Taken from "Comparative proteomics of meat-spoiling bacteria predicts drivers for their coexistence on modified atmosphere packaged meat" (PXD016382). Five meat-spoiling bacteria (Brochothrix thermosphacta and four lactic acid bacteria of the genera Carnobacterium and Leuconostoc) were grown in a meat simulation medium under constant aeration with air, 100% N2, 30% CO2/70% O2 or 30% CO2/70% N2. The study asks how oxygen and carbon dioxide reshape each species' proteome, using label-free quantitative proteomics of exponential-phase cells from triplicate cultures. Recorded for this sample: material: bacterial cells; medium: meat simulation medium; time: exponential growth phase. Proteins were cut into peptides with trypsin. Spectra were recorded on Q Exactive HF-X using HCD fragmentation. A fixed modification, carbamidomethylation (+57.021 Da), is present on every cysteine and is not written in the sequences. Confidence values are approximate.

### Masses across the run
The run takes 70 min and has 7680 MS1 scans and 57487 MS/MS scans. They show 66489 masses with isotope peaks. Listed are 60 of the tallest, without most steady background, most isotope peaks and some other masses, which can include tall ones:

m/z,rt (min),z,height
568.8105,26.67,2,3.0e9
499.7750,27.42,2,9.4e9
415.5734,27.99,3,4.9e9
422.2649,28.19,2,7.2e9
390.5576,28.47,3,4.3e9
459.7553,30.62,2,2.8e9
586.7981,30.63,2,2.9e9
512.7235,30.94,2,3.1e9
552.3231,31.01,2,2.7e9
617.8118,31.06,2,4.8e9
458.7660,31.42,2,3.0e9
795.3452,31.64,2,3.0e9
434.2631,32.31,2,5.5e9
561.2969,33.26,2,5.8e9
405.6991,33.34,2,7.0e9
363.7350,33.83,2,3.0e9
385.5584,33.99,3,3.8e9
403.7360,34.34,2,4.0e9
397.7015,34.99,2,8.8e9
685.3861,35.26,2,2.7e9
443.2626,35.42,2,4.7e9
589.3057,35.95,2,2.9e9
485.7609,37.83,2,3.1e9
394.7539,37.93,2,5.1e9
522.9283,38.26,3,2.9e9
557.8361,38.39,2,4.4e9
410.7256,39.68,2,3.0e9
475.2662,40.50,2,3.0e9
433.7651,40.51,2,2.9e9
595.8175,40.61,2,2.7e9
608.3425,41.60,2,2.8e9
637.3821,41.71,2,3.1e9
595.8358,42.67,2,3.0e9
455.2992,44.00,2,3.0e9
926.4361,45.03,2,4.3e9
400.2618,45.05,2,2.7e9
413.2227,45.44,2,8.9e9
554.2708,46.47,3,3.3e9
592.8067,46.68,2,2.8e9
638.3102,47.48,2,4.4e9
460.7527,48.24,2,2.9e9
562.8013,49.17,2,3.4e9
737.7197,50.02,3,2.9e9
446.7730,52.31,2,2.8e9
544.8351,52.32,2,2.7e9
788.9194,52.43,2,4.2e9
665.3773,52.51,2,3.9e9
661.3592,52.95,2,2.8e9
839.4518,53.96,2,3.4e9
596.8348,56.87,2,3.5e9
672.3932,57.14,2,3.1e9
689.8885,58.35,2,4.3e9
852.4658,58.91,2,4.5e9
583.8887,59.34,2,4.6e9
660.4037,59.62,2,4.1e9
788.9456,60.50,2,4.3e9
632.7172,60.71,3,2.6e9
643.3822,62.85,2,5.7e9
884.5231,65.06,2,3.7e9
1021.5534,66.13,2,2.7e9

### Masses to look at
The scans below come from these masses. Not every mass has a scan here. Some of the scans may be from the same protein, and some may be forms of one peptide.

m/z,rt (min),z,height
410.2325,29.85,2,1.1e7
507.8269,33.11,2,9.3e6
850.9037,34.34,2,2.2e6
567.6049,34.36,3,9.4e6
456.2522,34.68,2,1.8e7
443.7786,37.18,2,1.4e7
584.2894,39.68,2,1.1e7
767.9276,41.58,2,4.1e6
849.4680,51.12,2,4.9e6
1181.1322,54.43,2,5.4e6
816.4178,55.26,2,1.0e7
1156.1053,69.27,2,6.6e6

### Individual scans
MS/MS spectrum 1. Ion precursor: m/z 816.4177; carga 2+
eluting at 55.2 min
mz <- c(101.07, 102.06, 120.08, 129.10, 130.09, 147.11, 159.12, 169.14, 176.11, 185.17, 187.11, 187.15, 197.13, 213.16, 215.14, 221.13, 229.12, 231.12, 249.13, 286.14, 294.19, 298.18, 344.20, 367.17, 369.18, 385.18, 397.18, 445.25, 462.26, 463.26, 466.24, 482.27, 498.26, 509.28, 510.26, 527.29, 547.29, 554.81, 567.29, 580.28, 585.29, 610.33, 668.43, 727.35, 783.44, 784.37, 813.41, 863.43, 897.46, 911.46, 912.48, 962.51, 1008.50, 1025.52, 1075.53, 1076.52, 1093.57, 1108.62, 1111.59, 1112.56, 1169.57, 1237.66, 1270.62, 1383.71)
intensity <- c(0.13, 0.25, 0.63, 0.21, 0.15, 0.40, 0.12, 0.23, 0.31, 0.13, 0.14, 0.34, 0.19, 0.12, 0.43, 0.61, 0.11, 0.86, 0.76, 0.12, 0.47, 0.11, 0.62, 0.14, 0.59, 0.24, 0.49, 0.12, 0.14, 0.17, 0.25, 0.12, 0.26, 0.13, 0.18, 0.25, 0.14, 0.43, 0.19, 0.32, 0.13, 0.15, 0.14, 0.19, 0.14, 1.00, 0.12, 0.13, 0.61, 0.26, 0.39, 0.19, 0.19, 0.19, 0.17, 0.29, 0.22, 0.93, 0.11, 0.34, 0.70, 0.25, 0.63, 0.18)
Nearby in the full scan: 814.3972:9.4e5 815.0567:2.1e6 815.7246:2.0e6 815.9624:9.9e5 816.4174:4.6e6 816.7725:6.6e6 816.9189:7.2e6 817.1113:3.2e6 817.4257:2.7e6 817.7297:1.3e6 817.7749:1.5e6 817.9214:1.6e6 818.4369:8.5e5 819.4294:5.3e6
Assignments: y1+ +K (147.11) | y2+ +F (294.19) | y4+ +GD (466.24) | y5+ +N (580.28) | y6+ +F (727.35) | y7+ +G (784.37) | y8+ +L (897.46) | y9+ +Q (1025.52) | y10+ +S (1112.56) | y11+ +G (1169.57) | y11++ (585.29) | y12+ +T (1270.62) | y13+ +L (1383.71) | b2+ +FT (249.13) | b4+ +LT (463.26) | y1-H2O+ (129.10) | y1-NH3+ (130.09) | y9-NH3+ (1008.50) | b2-H2O+ (231.12) | b3-H2O+ (344.20) | b4-H2O+ (445.25) | a2+ (221.13) | TL-CO internal (187.15) | TL-H2O internal (197.13) | TL internal (215.14) | imm Q (101.07) | imm F (120.08)
Candidate sequences:
1. FTLTGSQLGFNGDFK [99%]

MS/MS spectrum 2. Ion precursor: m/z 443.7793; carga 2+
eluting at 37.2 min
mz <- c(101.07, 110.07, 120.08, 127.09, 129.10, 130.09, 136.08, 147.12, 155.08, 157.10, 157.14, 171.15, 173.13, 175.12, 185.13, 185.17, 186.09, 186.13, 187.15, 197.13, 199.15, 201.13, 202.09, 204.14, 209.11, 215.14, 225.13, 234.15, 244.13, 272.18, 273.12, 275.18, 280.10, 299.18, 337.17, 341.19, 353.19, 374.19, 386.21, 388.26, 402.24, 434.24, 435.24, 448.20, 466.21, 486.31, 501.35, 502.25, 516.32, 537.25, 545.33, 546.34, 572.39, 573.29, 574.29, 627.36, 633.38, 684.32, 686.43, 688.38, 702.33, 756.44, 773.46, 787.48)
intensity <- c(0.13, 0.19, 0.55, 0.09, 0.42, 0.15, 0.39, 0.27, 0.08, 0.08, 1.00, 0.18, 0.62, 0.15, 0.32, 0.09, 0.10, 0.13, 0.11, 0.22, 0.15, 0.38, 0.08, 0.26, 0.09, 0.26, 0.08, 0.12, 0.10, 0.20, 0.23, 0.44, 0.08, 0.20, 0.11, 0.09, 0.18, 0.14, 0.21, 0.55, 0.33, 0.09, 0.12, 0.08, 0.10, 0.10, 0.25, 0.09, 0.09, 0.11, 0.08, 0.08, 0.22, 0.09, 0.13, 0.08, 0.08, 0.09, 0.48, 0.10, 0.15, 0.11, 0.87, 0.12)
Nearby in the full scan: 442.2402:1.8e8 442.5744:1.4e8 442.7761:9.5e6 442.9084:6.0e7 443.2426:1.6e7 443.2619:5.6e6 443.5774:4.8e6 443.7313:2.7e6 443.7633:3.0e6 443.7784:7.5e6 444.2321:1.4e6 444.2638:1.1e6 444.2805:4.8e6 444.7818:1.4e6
Assignments: y1+ +K (147.12) | y2+ +G (204.14) | y3+ +A (275.18) | y4+ +L (388.26) | y5+ +I (501.35) | y6+ +A (572.39) | y7+ +N (686.43) | y8+ +S (773.46) | b2+ +IS (201.13) | b4+ +NA (386.21) | y1-H2O+ (129.10) | y1-NH3+ (130.09) | y2-H2O+ (186.13) | y8-NH3+ (756.44) | a2+ (173.13) | SNA internal (273.12) | NAI internal (299.18)
Candidate sequences:
1. ISNAILAGK [99%]

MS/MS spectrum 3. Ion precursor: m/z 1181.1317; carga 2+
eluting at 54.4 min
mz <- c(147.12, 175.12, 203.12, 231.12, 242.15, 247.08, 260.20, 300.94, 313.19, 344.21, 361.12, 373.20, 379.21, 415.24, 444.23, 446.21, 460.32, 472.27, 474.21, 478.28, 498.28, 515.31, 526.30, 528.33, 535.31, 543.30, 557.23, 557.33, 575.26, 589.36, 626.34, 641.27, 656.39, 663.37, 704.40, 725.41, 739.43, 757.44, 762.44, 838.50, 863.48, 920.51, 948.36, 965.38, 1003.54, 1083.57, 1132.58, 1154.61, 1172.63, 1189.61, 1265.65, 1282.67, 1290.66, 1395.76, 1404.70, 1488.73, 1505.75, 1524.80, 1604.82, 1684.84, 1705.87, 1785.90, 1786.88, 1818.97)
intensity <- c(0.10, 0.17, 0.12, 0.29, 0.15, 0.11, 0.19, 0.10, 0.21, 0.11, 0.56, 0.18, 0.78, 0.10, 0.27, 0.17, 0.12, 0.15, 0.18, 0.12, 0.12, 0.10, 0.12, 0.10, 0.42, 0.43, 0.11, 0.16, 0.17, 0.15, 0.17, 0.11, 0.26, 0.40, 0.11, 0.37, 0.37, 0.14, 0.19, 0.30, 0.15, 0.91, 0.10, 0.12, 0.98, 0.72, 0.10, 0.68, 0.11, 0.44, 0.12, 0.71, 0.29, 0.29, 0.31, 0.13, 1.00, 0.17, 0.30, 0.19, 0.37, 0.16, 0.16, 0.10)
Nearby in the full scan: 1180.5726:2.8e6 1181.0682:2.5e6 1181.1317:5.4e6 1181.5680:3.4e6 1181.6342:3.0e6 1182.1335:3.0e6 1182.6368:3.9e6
Assignments: y1+ +K (147.12) | y2+ +L (260.20) | y4+ +TV (460.32) | y5+ +E (589.36) | y6+ +D (704.40) | y9+ +PTT (1003.54) | y10+ +E (1132.58) | y11+ +G (1189.61) | y12+ +T (1290.66) | y13+ +N (1404.70) | y14+ +T (1505.75) | y15+ +V (1604.82) | y16+ +T (1705.87) | y17+ +L (1818.97) | b2+ +VM (231.12) | b3+ +L (344.21) | b4+ +Q (472.27) | b5+ +A (543.30) | b6+ +L (656.39) | b7+ +T (757.44) | y14-NH3+ (1488.73) | b7-H2O+ (739.43) | b8-H2O+ (838.50) | a2+ (203.12) | a5+ (515.31) | LQ internal (242.15) | LQA internal (313.19) | MLQ internal (373.20) | MLQA internal (444.23)
Candidate sequences:
1. VMLQALTVTNTGEPTTDETVLK [99%]

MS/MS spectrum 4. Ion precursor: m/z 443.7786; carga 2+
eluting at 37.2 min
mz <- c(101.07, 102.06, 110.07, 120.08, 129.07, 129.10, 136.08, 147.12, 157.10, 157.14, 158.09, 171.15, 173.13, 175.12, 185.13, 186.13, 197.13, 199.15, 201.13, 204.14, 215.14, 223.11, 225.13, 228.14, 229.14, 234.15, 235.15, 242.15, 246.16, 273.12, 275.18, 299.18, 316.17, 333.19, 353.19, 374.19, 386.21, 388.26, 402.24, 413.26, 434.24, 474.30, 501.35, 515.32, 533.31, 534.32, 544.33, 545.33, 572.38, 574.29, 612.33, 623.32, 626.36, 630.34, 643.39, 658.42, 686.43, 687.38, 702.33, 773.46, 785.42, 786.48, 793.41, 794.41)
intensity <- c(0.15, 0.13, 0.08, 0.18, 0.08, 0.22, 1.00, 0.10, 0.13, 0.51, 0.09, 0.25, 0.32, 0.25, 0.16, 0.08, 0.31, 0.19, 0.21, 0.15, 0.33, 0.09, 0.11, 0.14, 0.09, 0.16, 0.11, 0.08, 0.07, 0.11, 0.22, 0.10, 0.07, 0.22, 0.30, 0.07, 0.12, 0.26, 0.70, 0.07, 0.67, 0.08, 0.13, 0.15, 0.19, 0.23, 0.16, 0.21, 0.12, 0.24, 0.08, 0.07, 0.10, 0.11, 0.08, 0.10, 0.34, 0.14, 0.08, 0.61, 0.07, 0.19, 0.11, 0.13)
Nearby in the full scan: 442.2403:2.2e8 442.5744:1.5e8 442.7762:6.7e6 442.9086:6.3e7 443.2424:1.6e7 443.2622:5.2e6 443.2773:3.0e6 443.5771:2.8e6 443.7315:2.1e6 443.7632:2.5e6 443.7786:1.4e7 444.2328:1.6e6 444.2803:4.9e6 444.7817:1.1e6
Same precursor as scan 2 and at about the same time. Shared peaks include scan 2's y1+, y2+, y3+, y4+, y5+, y6+, y7+ and y8+.
Assignments: y1+ +K (147.12) | y2+ +G (204.14) | y3+ +A (275.18) | y4+ +L (388.26) | y5+ +I (501.35) | y6+ +A (572.38) | y7+ +N (686.43) | y8+ +S (773.46) | b2+ +IS (201.13) | b4+ +NA (386.21) | y1-H2O+ (129.10) | y2-H2O+ (186.13) | a2+ (173.13)
Candidate sequences:
1. ISNAILAGK [99%]

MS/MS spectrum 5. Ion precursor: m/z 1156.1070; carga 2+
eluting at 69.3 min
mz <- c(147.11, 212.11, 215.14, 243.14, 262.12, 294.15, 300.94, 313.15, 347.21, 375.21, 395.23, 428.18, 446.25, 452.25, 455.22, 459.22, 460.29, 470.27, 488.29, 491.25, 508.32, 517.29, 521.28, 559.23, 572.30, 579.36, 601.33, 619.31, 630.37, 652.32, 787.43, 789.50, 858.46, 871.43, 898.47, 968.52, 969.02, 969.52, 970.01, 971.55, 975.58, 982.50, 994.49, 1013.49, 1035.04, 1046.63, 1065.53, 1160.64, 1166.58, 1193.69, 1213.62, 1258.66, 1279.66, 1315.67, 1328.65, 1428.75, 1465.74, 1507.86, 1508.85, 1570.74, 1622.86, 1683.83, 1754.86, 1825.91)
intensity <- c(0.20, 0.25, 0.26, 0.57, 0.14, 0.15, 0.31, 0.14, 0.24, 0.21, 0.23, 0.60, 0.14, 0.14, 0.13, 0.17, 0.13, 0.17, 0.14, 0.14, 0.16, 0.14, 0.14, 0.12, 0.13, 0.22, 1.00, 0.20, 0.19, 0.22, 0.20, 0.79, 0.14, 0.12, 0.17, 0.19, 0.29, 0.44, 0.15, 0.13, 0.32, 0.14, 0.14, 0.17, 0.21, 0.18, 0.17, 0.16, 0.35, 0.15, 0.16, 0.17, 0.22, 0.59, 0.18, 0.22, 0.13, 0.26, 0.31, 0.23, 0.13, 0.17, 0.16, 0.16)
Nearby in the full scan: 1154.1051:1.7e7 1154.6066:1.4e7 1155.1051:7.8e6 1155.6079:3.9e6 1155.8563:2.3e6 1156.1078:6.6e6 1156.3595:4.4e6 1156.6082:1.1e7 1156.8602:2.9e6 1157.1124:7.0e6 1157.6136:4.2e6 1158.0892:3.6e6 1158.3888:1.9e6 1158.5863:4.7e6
Assignments: y1+ +K (147.11) | y3+ +FT (395.23) | y4+ +L (508.32) | y5+ +A (579.36) | y7+ +PI (789.50) | y8+ +W (975.58) | y9+ +A (1046.63) | y10+ +F (1193.69) | b2+ +TL (215.14) | b5-H2O+ (470.27)
Candidate sequences:
1. TLTTAMADQNAFAWPIALFTK [90%]

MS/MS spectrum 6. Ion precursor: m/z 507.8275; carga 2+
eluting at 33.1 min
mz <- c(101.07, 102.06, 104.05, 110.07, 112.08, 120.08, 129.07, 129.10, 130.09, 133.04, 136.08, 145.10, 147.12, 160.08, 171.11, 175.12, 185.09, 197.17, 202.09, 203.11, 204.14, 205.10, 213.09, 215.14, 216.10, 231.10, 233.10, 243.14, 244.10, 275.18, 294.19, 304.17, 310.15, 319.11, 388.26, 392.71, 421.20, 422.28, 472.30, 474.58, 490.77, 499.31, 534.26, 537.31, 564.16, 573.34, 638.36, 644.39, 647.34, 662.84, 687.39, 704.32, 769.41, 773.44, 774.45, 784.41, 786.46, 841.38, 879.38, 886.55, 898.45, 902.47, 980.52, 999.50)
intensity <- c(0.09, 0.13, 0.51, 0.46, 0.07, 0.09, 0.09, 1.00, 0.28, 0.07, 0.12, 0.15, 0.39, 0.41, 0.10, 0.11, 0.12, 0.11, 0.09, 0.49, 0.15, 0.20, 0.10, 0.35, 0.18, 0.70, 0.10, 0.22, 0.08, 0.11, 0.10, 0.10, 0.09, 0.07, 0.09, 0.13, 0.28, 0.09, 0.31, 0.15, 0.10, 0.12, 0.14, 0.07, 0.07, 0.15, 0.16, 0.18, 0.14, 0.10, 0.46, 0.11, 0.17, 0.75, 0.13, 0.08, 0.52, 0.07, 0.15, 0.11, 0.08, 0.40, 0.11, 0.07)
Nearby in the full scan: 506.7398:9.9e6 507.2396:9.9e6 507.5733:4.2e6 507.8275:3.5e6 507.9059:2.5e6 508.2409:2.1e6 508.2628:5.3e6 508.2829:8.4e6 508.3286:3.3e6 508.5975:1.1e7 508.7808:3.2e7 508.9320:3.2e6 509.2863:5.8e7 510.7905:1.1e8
Against scan 2, the neutral mass is about 128.10 Da heavier. Recurring here: that scan's y1+, y2+, y3+ and y4+.
Assignments: y1+ +K (147.12) | y2+ +G (204.14) | y3+ +A (275.18) | y4+ +L (388.26) | y9+ (886.55) | y1-H2O+ (129.10) | y1-NH3+ (130.09) | parent-NH3++ (499.31)
Candidate sequences:
1. KISNAILAGK [99%]

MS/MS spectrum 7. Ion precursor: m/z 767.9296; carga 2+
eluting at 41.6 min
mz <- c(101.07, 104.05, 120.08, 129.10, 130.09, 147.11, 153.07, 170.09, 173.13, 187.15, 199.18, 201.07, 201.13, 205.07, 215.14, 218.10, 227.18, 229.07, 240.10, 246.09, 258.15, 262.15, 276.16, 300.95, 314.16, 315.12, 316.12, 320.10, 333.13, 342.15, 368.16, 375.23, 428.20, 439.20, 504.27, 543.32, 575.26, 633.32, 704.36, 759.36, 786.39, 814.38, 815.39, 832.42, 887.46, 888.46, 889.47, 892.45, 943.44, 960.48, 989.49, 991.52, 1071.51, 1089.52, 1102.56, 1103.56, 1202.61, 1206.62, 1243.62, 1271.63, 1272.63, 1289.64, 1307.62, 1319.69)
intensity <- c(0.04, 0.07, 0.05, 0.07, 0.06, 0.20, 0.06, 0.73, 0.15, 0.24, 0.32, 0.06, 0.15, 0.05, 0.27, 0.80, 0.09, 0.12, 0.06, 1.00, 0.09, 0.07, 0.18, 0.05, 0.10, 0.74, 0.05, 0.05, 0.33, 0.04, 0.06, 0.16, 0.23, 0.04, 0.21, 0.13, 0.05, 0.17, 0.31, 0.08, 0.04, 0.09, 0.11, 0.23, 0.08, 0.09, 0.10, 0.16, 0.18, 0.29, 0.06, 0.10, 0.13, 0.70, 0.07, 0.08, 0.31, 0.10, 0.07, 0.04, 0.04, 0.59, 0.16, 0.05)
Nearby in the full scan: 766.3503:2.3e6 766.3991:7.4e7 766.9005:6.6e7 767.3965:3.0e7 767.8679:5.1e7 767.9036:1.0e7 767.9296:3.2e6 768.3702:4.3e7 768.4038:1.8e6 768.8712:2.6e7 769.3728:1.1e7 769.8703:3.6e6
Assignments: y1+ +K (147.11) | y8+ (892.45) | y9+ +V (991.52) | y11+ +SQ (1206.62) | b2+ +TI (215.14) | b5+ +ISQ (543.32) | y1-H2O+ (129.10) | y1-NH3+ (130.09) | y10-NH3+ (1102.56) | a2+ (187.15) | imm Q (101.07) | y10-NH3+ isotope (1103.56)
Candidate sequences:
1. TIISQVSDNNTTIK at M+1 [80%]

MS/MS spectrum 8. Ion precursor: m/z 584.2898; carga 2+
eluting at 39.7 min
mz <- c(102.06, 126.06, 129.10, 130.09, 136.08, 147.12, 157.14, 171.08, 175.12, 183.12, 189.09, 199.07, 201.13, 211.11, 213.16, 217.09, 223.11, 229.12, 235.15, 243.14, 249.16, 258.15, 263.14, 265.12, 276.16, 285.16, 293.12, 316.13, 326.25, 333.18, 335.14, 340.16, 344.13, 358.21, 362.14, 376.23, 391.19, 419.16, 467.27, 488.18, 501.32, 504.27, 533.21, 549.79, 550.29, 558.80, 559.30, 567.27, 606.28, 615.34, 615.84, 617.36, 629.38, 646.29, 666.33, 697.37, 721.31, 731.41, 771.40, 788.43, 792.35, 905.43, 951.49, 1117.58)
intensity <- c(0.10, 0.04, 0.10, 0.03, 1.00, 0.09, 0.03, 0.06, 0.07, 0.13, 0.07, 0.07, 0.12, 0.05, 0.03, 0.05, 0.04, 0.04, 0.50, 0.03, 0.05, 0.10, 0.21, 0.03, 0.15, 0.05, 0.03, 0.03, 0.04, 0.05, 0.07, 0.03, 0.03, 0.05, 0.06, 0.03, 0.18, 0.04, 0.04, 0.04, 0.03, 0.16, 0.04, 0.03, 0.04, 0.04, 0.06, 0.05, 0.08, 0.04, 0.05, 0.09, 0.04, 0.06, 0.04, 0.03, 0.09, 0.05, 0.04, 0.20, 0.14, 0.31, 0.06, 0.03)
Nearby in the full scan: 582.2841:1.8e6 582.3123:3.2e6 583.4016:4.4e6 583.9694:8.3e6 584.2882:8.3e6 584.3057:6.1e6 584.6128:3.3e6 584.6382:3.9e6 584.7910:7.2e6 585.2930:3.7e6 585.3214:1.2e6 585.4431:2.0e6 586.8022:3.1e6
Assignments: y1+ +K (147.12) | y2+ +E (276.16) | y3+ +D (391.19) | y4+ +I (504.27) | y5+ +I (617.36) | y6+ +N (731.41) | y7+ +G (788.43) | y8+ +Y (951.49) | b2+ +ES (217.09) | y1-H2O+ (129.10) | y1-NH3+ (130.09) | y2-H2O+ (258.15) | y7-NH3+ (771.40) | b2-H2O+ (199.07) | b3-H2O+ (362.14) | b4-H2O+ (419.16) | b5-H2O+ (533.21) | b6-H2O+ (646.29) | a1+ (102.06) | a2+ (189.09) | ID-CO internal (201.13) | ID internal (229.12) | GNI internal (285.16) | YGN internal (335.14) | imm Y (136.08)
Candidate sequences:
1. ESYGNIIDEK [99%]

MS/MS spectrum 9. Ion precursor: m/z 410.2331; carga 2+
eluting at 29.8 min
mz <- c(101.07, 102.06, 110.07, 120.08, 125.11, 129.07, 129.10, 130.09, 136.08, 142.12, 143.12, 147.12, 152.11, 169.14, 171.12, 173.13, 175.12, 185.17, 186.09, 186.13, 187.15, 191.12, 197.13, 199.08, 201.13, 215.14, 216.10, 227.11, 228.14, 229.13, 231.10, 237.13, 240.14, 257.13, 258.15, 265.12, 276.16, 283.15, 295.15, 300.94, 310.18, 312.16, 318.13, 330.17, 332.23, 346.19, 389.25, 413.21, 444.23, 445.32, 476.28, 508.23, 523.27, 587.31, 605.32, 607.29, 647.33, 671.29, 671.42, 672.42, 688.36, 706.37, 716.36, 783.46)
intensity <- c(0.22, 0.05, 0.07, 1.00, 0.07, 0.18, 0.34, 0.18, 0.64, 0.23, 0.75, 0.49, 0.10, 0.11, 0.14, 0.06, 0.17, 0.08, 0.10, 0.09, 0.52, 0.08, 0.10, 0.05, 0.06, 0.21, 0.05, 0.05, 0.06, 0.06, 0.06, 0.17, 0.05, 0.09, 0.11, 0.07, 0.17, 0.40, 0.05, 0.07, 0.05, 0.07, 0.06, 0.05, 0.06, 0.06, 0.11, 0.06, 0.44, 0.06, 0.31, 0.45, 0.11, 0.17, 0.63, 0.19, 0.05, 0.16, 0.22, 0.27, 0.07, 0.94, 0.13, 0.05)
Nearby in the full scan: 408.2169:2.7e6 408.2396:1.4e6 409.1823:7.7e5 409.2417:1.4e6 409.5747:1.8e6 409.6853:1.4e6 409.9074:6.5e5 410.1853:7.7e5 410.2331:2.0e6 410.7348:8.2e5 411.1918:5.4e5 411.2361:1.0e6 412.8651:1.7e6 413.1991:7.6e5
Assignments: y1+ +K (147.12) | y2+ +E (276.16) | y3+ +L (389.25) | y4+ +S (476.28) | y5+ +E (605.32) | y6+ +T (706.37) | b2+ +LT (215.14) | y1-H2O+ (129.10) | y1-NH3+ (130.09) | y2-H2O+ (258.15) | y5-H2O+ (587.31) | y6-H2O+ (688.36) | b2-H2O+ (197.13) | b4-H2O+ (413.21) | a2+ (187.15) | ESL-H2O internal (312.16) | TES internal (318.13) | ESL internal (330.17) | imm E (102.06)
Candidate sequences:
1. LTESLEK [99%]
Looks chimeric with: GLGAGAQPEIGKK/3 at m/z 409.24, with b2+ (171.12) | b3+ (228.14) | y3+ (332.23) | y4+ (445.32) | y6+ (671.42)

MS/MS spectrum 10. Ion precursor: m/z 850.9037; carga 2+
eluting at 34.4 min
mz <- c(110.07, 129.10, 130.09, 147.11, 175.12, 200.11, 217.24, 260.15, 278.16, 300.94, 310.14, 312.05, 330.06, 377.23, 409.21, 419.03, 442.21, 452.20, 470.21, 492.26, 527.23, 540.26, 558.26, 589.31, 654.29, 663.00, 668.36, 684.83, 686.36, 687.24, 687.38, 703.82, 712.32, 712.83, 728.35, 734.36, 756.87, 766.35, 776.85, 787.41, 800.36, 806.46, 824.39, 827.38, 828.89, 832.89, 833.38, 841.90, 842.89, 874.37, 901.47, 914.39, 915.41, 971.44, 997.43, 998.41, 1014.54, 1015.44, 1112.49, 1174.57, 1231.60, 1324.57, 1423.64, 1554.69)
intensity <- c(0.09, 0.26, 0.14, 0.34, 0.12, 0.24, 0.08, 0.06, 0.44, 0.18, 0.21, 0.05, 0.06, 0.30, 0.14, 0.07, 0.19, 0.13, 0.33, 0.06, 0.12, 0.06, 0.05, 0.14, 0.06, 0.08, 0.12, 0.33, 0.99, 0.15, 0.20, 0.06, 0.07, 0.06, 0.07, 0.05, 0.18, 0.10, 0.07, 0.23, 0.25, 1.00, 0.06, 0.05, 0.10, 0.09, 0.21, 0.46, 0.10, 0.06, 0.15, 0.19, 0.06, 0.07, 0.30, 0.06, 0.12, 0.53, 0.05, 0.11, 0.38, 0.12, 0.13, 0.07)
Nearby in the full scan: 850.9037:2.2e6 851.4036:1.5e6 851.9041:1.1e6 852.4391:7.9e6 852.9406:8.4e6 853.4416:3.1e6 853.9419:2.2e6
Assignments: y1+ +K (147.11) | y2+ +M (278.16) | y3+ +V (377.23) | y4+ +D (492.26) | y5+ +P (589.31) | y6+ +P (686.36) | y7+ +T (787.41) | y8+ +N (901.47) | y9+ +I (1014.54) | y10+ +C (1174.57) | y11+ +G (1231.60) | y12++ +H (684.83) | y13++ +S (728.35) | y14++ +G (756.87) | b5+ (470.21) | b6+ +G (527.23) | b9+ +CIN (914.39) | b10+ +T (1015.44) | b11+ +P (1112.49) | b13+ +PD (1324.57) | b14+ +V (1423.64) | b14++ (712.32) | b15+ +M (1554.69) | y1-H2O+ (129.10) | y1-NH3+ (130.09) | y2-H2O+ (260.15) | y6-H2O+ (668.36) | b5-H2O+ (452.20) | b10-H2O+ (997.43) | b10-NH3+ (998.41) | b13-NH3++ (654.29) | b14-NH3++ (703.82) | a5+ (442.21) | parent-H2O++ (841.90) | PPD internal (310.14) | PPDV internal (409.21) | PPDVM internal (540.26) | imm H (110.07)
Candidate sequences:
1. TSGSHGCINTPPDVMK [99%]

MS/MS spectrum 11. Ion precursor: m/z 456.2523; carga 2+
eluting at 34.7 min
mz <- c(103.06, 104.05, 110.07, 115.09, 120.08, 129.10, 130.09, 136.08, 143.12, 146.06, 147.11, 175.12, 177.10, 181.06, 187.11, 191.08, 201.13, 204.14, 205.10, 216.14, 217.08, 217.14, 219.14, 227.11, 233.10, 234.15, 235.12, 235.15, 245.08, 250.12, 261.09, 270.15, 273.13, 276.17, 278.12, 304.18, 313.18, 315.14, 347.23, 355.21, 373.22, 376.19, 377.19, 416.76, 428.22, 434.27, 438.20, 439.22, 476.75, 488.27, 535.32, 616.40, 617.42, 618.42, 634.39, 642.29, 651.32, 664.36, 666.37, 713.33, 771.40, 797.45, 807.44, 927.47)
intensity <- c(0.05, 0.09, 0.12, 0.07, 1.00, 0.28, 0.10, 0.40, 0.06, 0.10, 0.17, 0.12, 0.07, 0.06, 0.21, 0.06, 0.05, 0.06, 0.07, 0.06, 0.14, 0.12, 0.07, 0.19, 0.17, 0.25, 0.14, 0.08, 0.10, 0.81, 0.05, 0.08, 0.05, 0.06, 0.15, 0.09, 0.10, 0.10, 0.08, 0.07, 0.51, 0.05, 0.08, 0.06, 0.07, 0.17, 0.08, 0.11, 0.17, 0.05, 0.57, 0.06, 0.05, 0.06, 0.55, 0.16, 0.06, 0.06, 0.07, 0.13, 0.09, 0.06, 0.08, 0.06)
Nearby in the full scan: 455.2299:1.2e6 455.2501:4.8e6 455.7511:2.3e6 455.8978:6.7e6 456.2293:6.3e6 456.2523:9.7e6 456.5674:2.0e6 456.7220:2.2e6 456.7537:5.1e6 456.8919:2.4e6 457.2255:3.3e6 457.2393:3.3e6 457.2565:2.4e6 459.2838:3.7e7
Assignments: y1+ +K (147.11) | y2+ +S (234.15) | y3+ +L (347.23) | y4+ +S (434.27) | y5+ +T (535.32) | y6+ +V (634.39) | y7+ +Y (797.45) | b2+ +NY (278.12) | b3+ +V (377.19) | y1-H2O+ (129.10) | y1-NH3+ (130.09) | y2-H2O+ (216.14) | b2-NH3+ (261.09) | a2+ (250.12) | imm Y (136.08)
Candidate sequences:
1. NYVTSLSK [99%]

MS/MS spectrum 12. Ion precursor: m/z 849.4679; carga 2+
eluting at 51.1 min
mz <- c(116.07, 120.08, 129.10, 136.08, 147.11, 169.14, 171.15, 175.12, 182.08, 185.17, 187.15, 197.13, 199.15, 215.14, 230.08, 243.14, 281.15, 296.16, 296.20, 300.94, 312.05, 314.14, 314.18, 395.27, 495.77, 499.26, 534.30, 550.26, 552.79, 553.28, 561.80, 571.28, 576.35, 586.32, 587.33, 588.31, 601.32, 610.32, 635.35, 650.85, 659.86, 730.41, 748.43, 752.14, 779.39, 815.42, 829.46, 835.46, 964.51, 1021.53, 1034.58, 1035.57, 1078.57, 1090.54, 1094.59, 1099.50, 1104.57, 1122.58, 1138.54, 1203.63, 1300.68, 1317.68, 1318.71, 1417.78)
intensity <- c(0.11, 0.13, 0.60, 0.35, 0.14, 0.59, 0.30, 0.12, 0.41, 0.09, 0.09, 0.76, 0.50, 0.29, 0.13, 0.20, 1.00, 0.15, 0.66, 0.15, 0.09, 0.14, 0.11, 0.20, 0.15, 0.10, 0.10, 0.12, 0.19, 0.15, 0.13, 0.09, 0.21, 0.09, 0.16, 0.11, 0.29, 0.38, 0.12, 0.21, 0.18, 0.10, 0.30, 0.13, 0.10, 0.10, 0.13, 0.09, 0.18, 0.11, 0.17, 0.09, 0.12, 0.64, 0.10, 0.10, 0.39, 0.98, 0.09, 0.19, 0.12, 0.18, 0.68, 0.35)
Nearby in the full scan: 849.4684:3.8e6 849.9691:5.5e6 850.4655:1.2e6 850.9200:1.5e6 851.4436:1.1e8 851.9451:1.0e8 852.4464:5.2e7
Assignments: y1+ +Y (182.08) | y2+ +V (281.15) | y5+ +PVV (576.35) | b4+ (534.30) | b5+ +T (635.35) | b6+ +I (748.43) | b7+ +S (835.46) | b8+ +E (964.51) | b9+ +G (1021.53) | b10+ +T (1122.58) | b10++ (561.80) | b11++ +P (610.32) | b12+ +V (1318.71) | b12++ (659.86) | b13+ +V (1417.78) | b10-H2O+ (1104.57) | b10-H2O++ (552.79) | b10-NH3++ (553.28) | b11-H2O++ (601.32) | b12-H2O++ (650.85) | a10+ (1094.59) | PV-CO internal (169.14) | VV-CO internal (171.15) | TI-CO internal (187.15) | PV internal (197.13) | VV internal (199.15) | TI internal (215.14) | PVV internal (296.20) | PVVV internal (395.27) | imm Y (136.08)
Candidate sequences:
1. KIYETISEGTPVVVY [99%]

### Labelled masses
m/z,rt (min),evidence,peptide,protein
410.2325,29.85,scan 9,LTESLEK,"L,D-TPase catalytic domain-containing protein (A0A2X0QY02)"
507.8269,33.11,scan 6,KISNAILAGK,"L,D-TPase catalytic domain-containing protein (A0A2X0QY02)"
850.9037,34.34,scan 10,TSGSHGCINTPPDVMK,"L,D-TPase catalytic domain-containing protein (A0A2X0QY02)"
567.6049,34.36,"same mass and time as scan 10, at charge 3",TSGSHGCINTPPDVMK,"L,D-TPase catalytic domain-containing protein (A0A2X0QY02)"
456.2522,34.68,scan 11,NYVTSLSK,"L,D-TPase catalytic domain-containing protein (A0A2X0QY02)"
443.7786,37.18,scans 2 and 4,ISNAILAGK,"L,D-TPase catalytic domain-containing protein (A0A2X0QY02)"
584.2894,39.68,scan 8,ESYGNIIDEK,"L,D-TPase catalytic domain-containing protein (A0A2X0QY02)"
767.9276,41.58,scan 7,TIISQVSDNNTTIK at M+1 (uncertain),"L,D-TPase catalytic domain-containing protein (A0A2X0QY02), if the peptide is right"
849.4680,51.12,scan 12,KIYETISEGTPVVVY,"L,D-TPase catalytic domain-containing protein (A0A2X0QY02)"
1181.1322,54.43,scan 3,VMLQALTVTNTGEPTTDETVLK,"L,D-TPase catalytic domain-containing protein (A0A2X0QY02)"
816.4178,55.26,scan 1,FTLTGSQLGFNGDFK,"L,D-TPase catalytic domain-containing protein (A0A2X0QY02)"
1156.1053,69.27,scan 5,TLTTAMADQNAFAWPIALFTK,"L,D-TPase catalytic domain-containing protein (A0A2X0QY02)"

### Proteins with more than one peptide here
- Scans 1, 2, 3, 4, 5, 6, 8, 9, 10, 11 and 12: 10 peptides of L,D-TPase catalytic domain-containing protein (BTBSAS_40101, A0A2X0QY02). These scans cover residues 73-87, 89-109, 160-169, 204-210, 234-263, 302-311 and 424-454 of its 454 residues. Scan 7 may belong here too.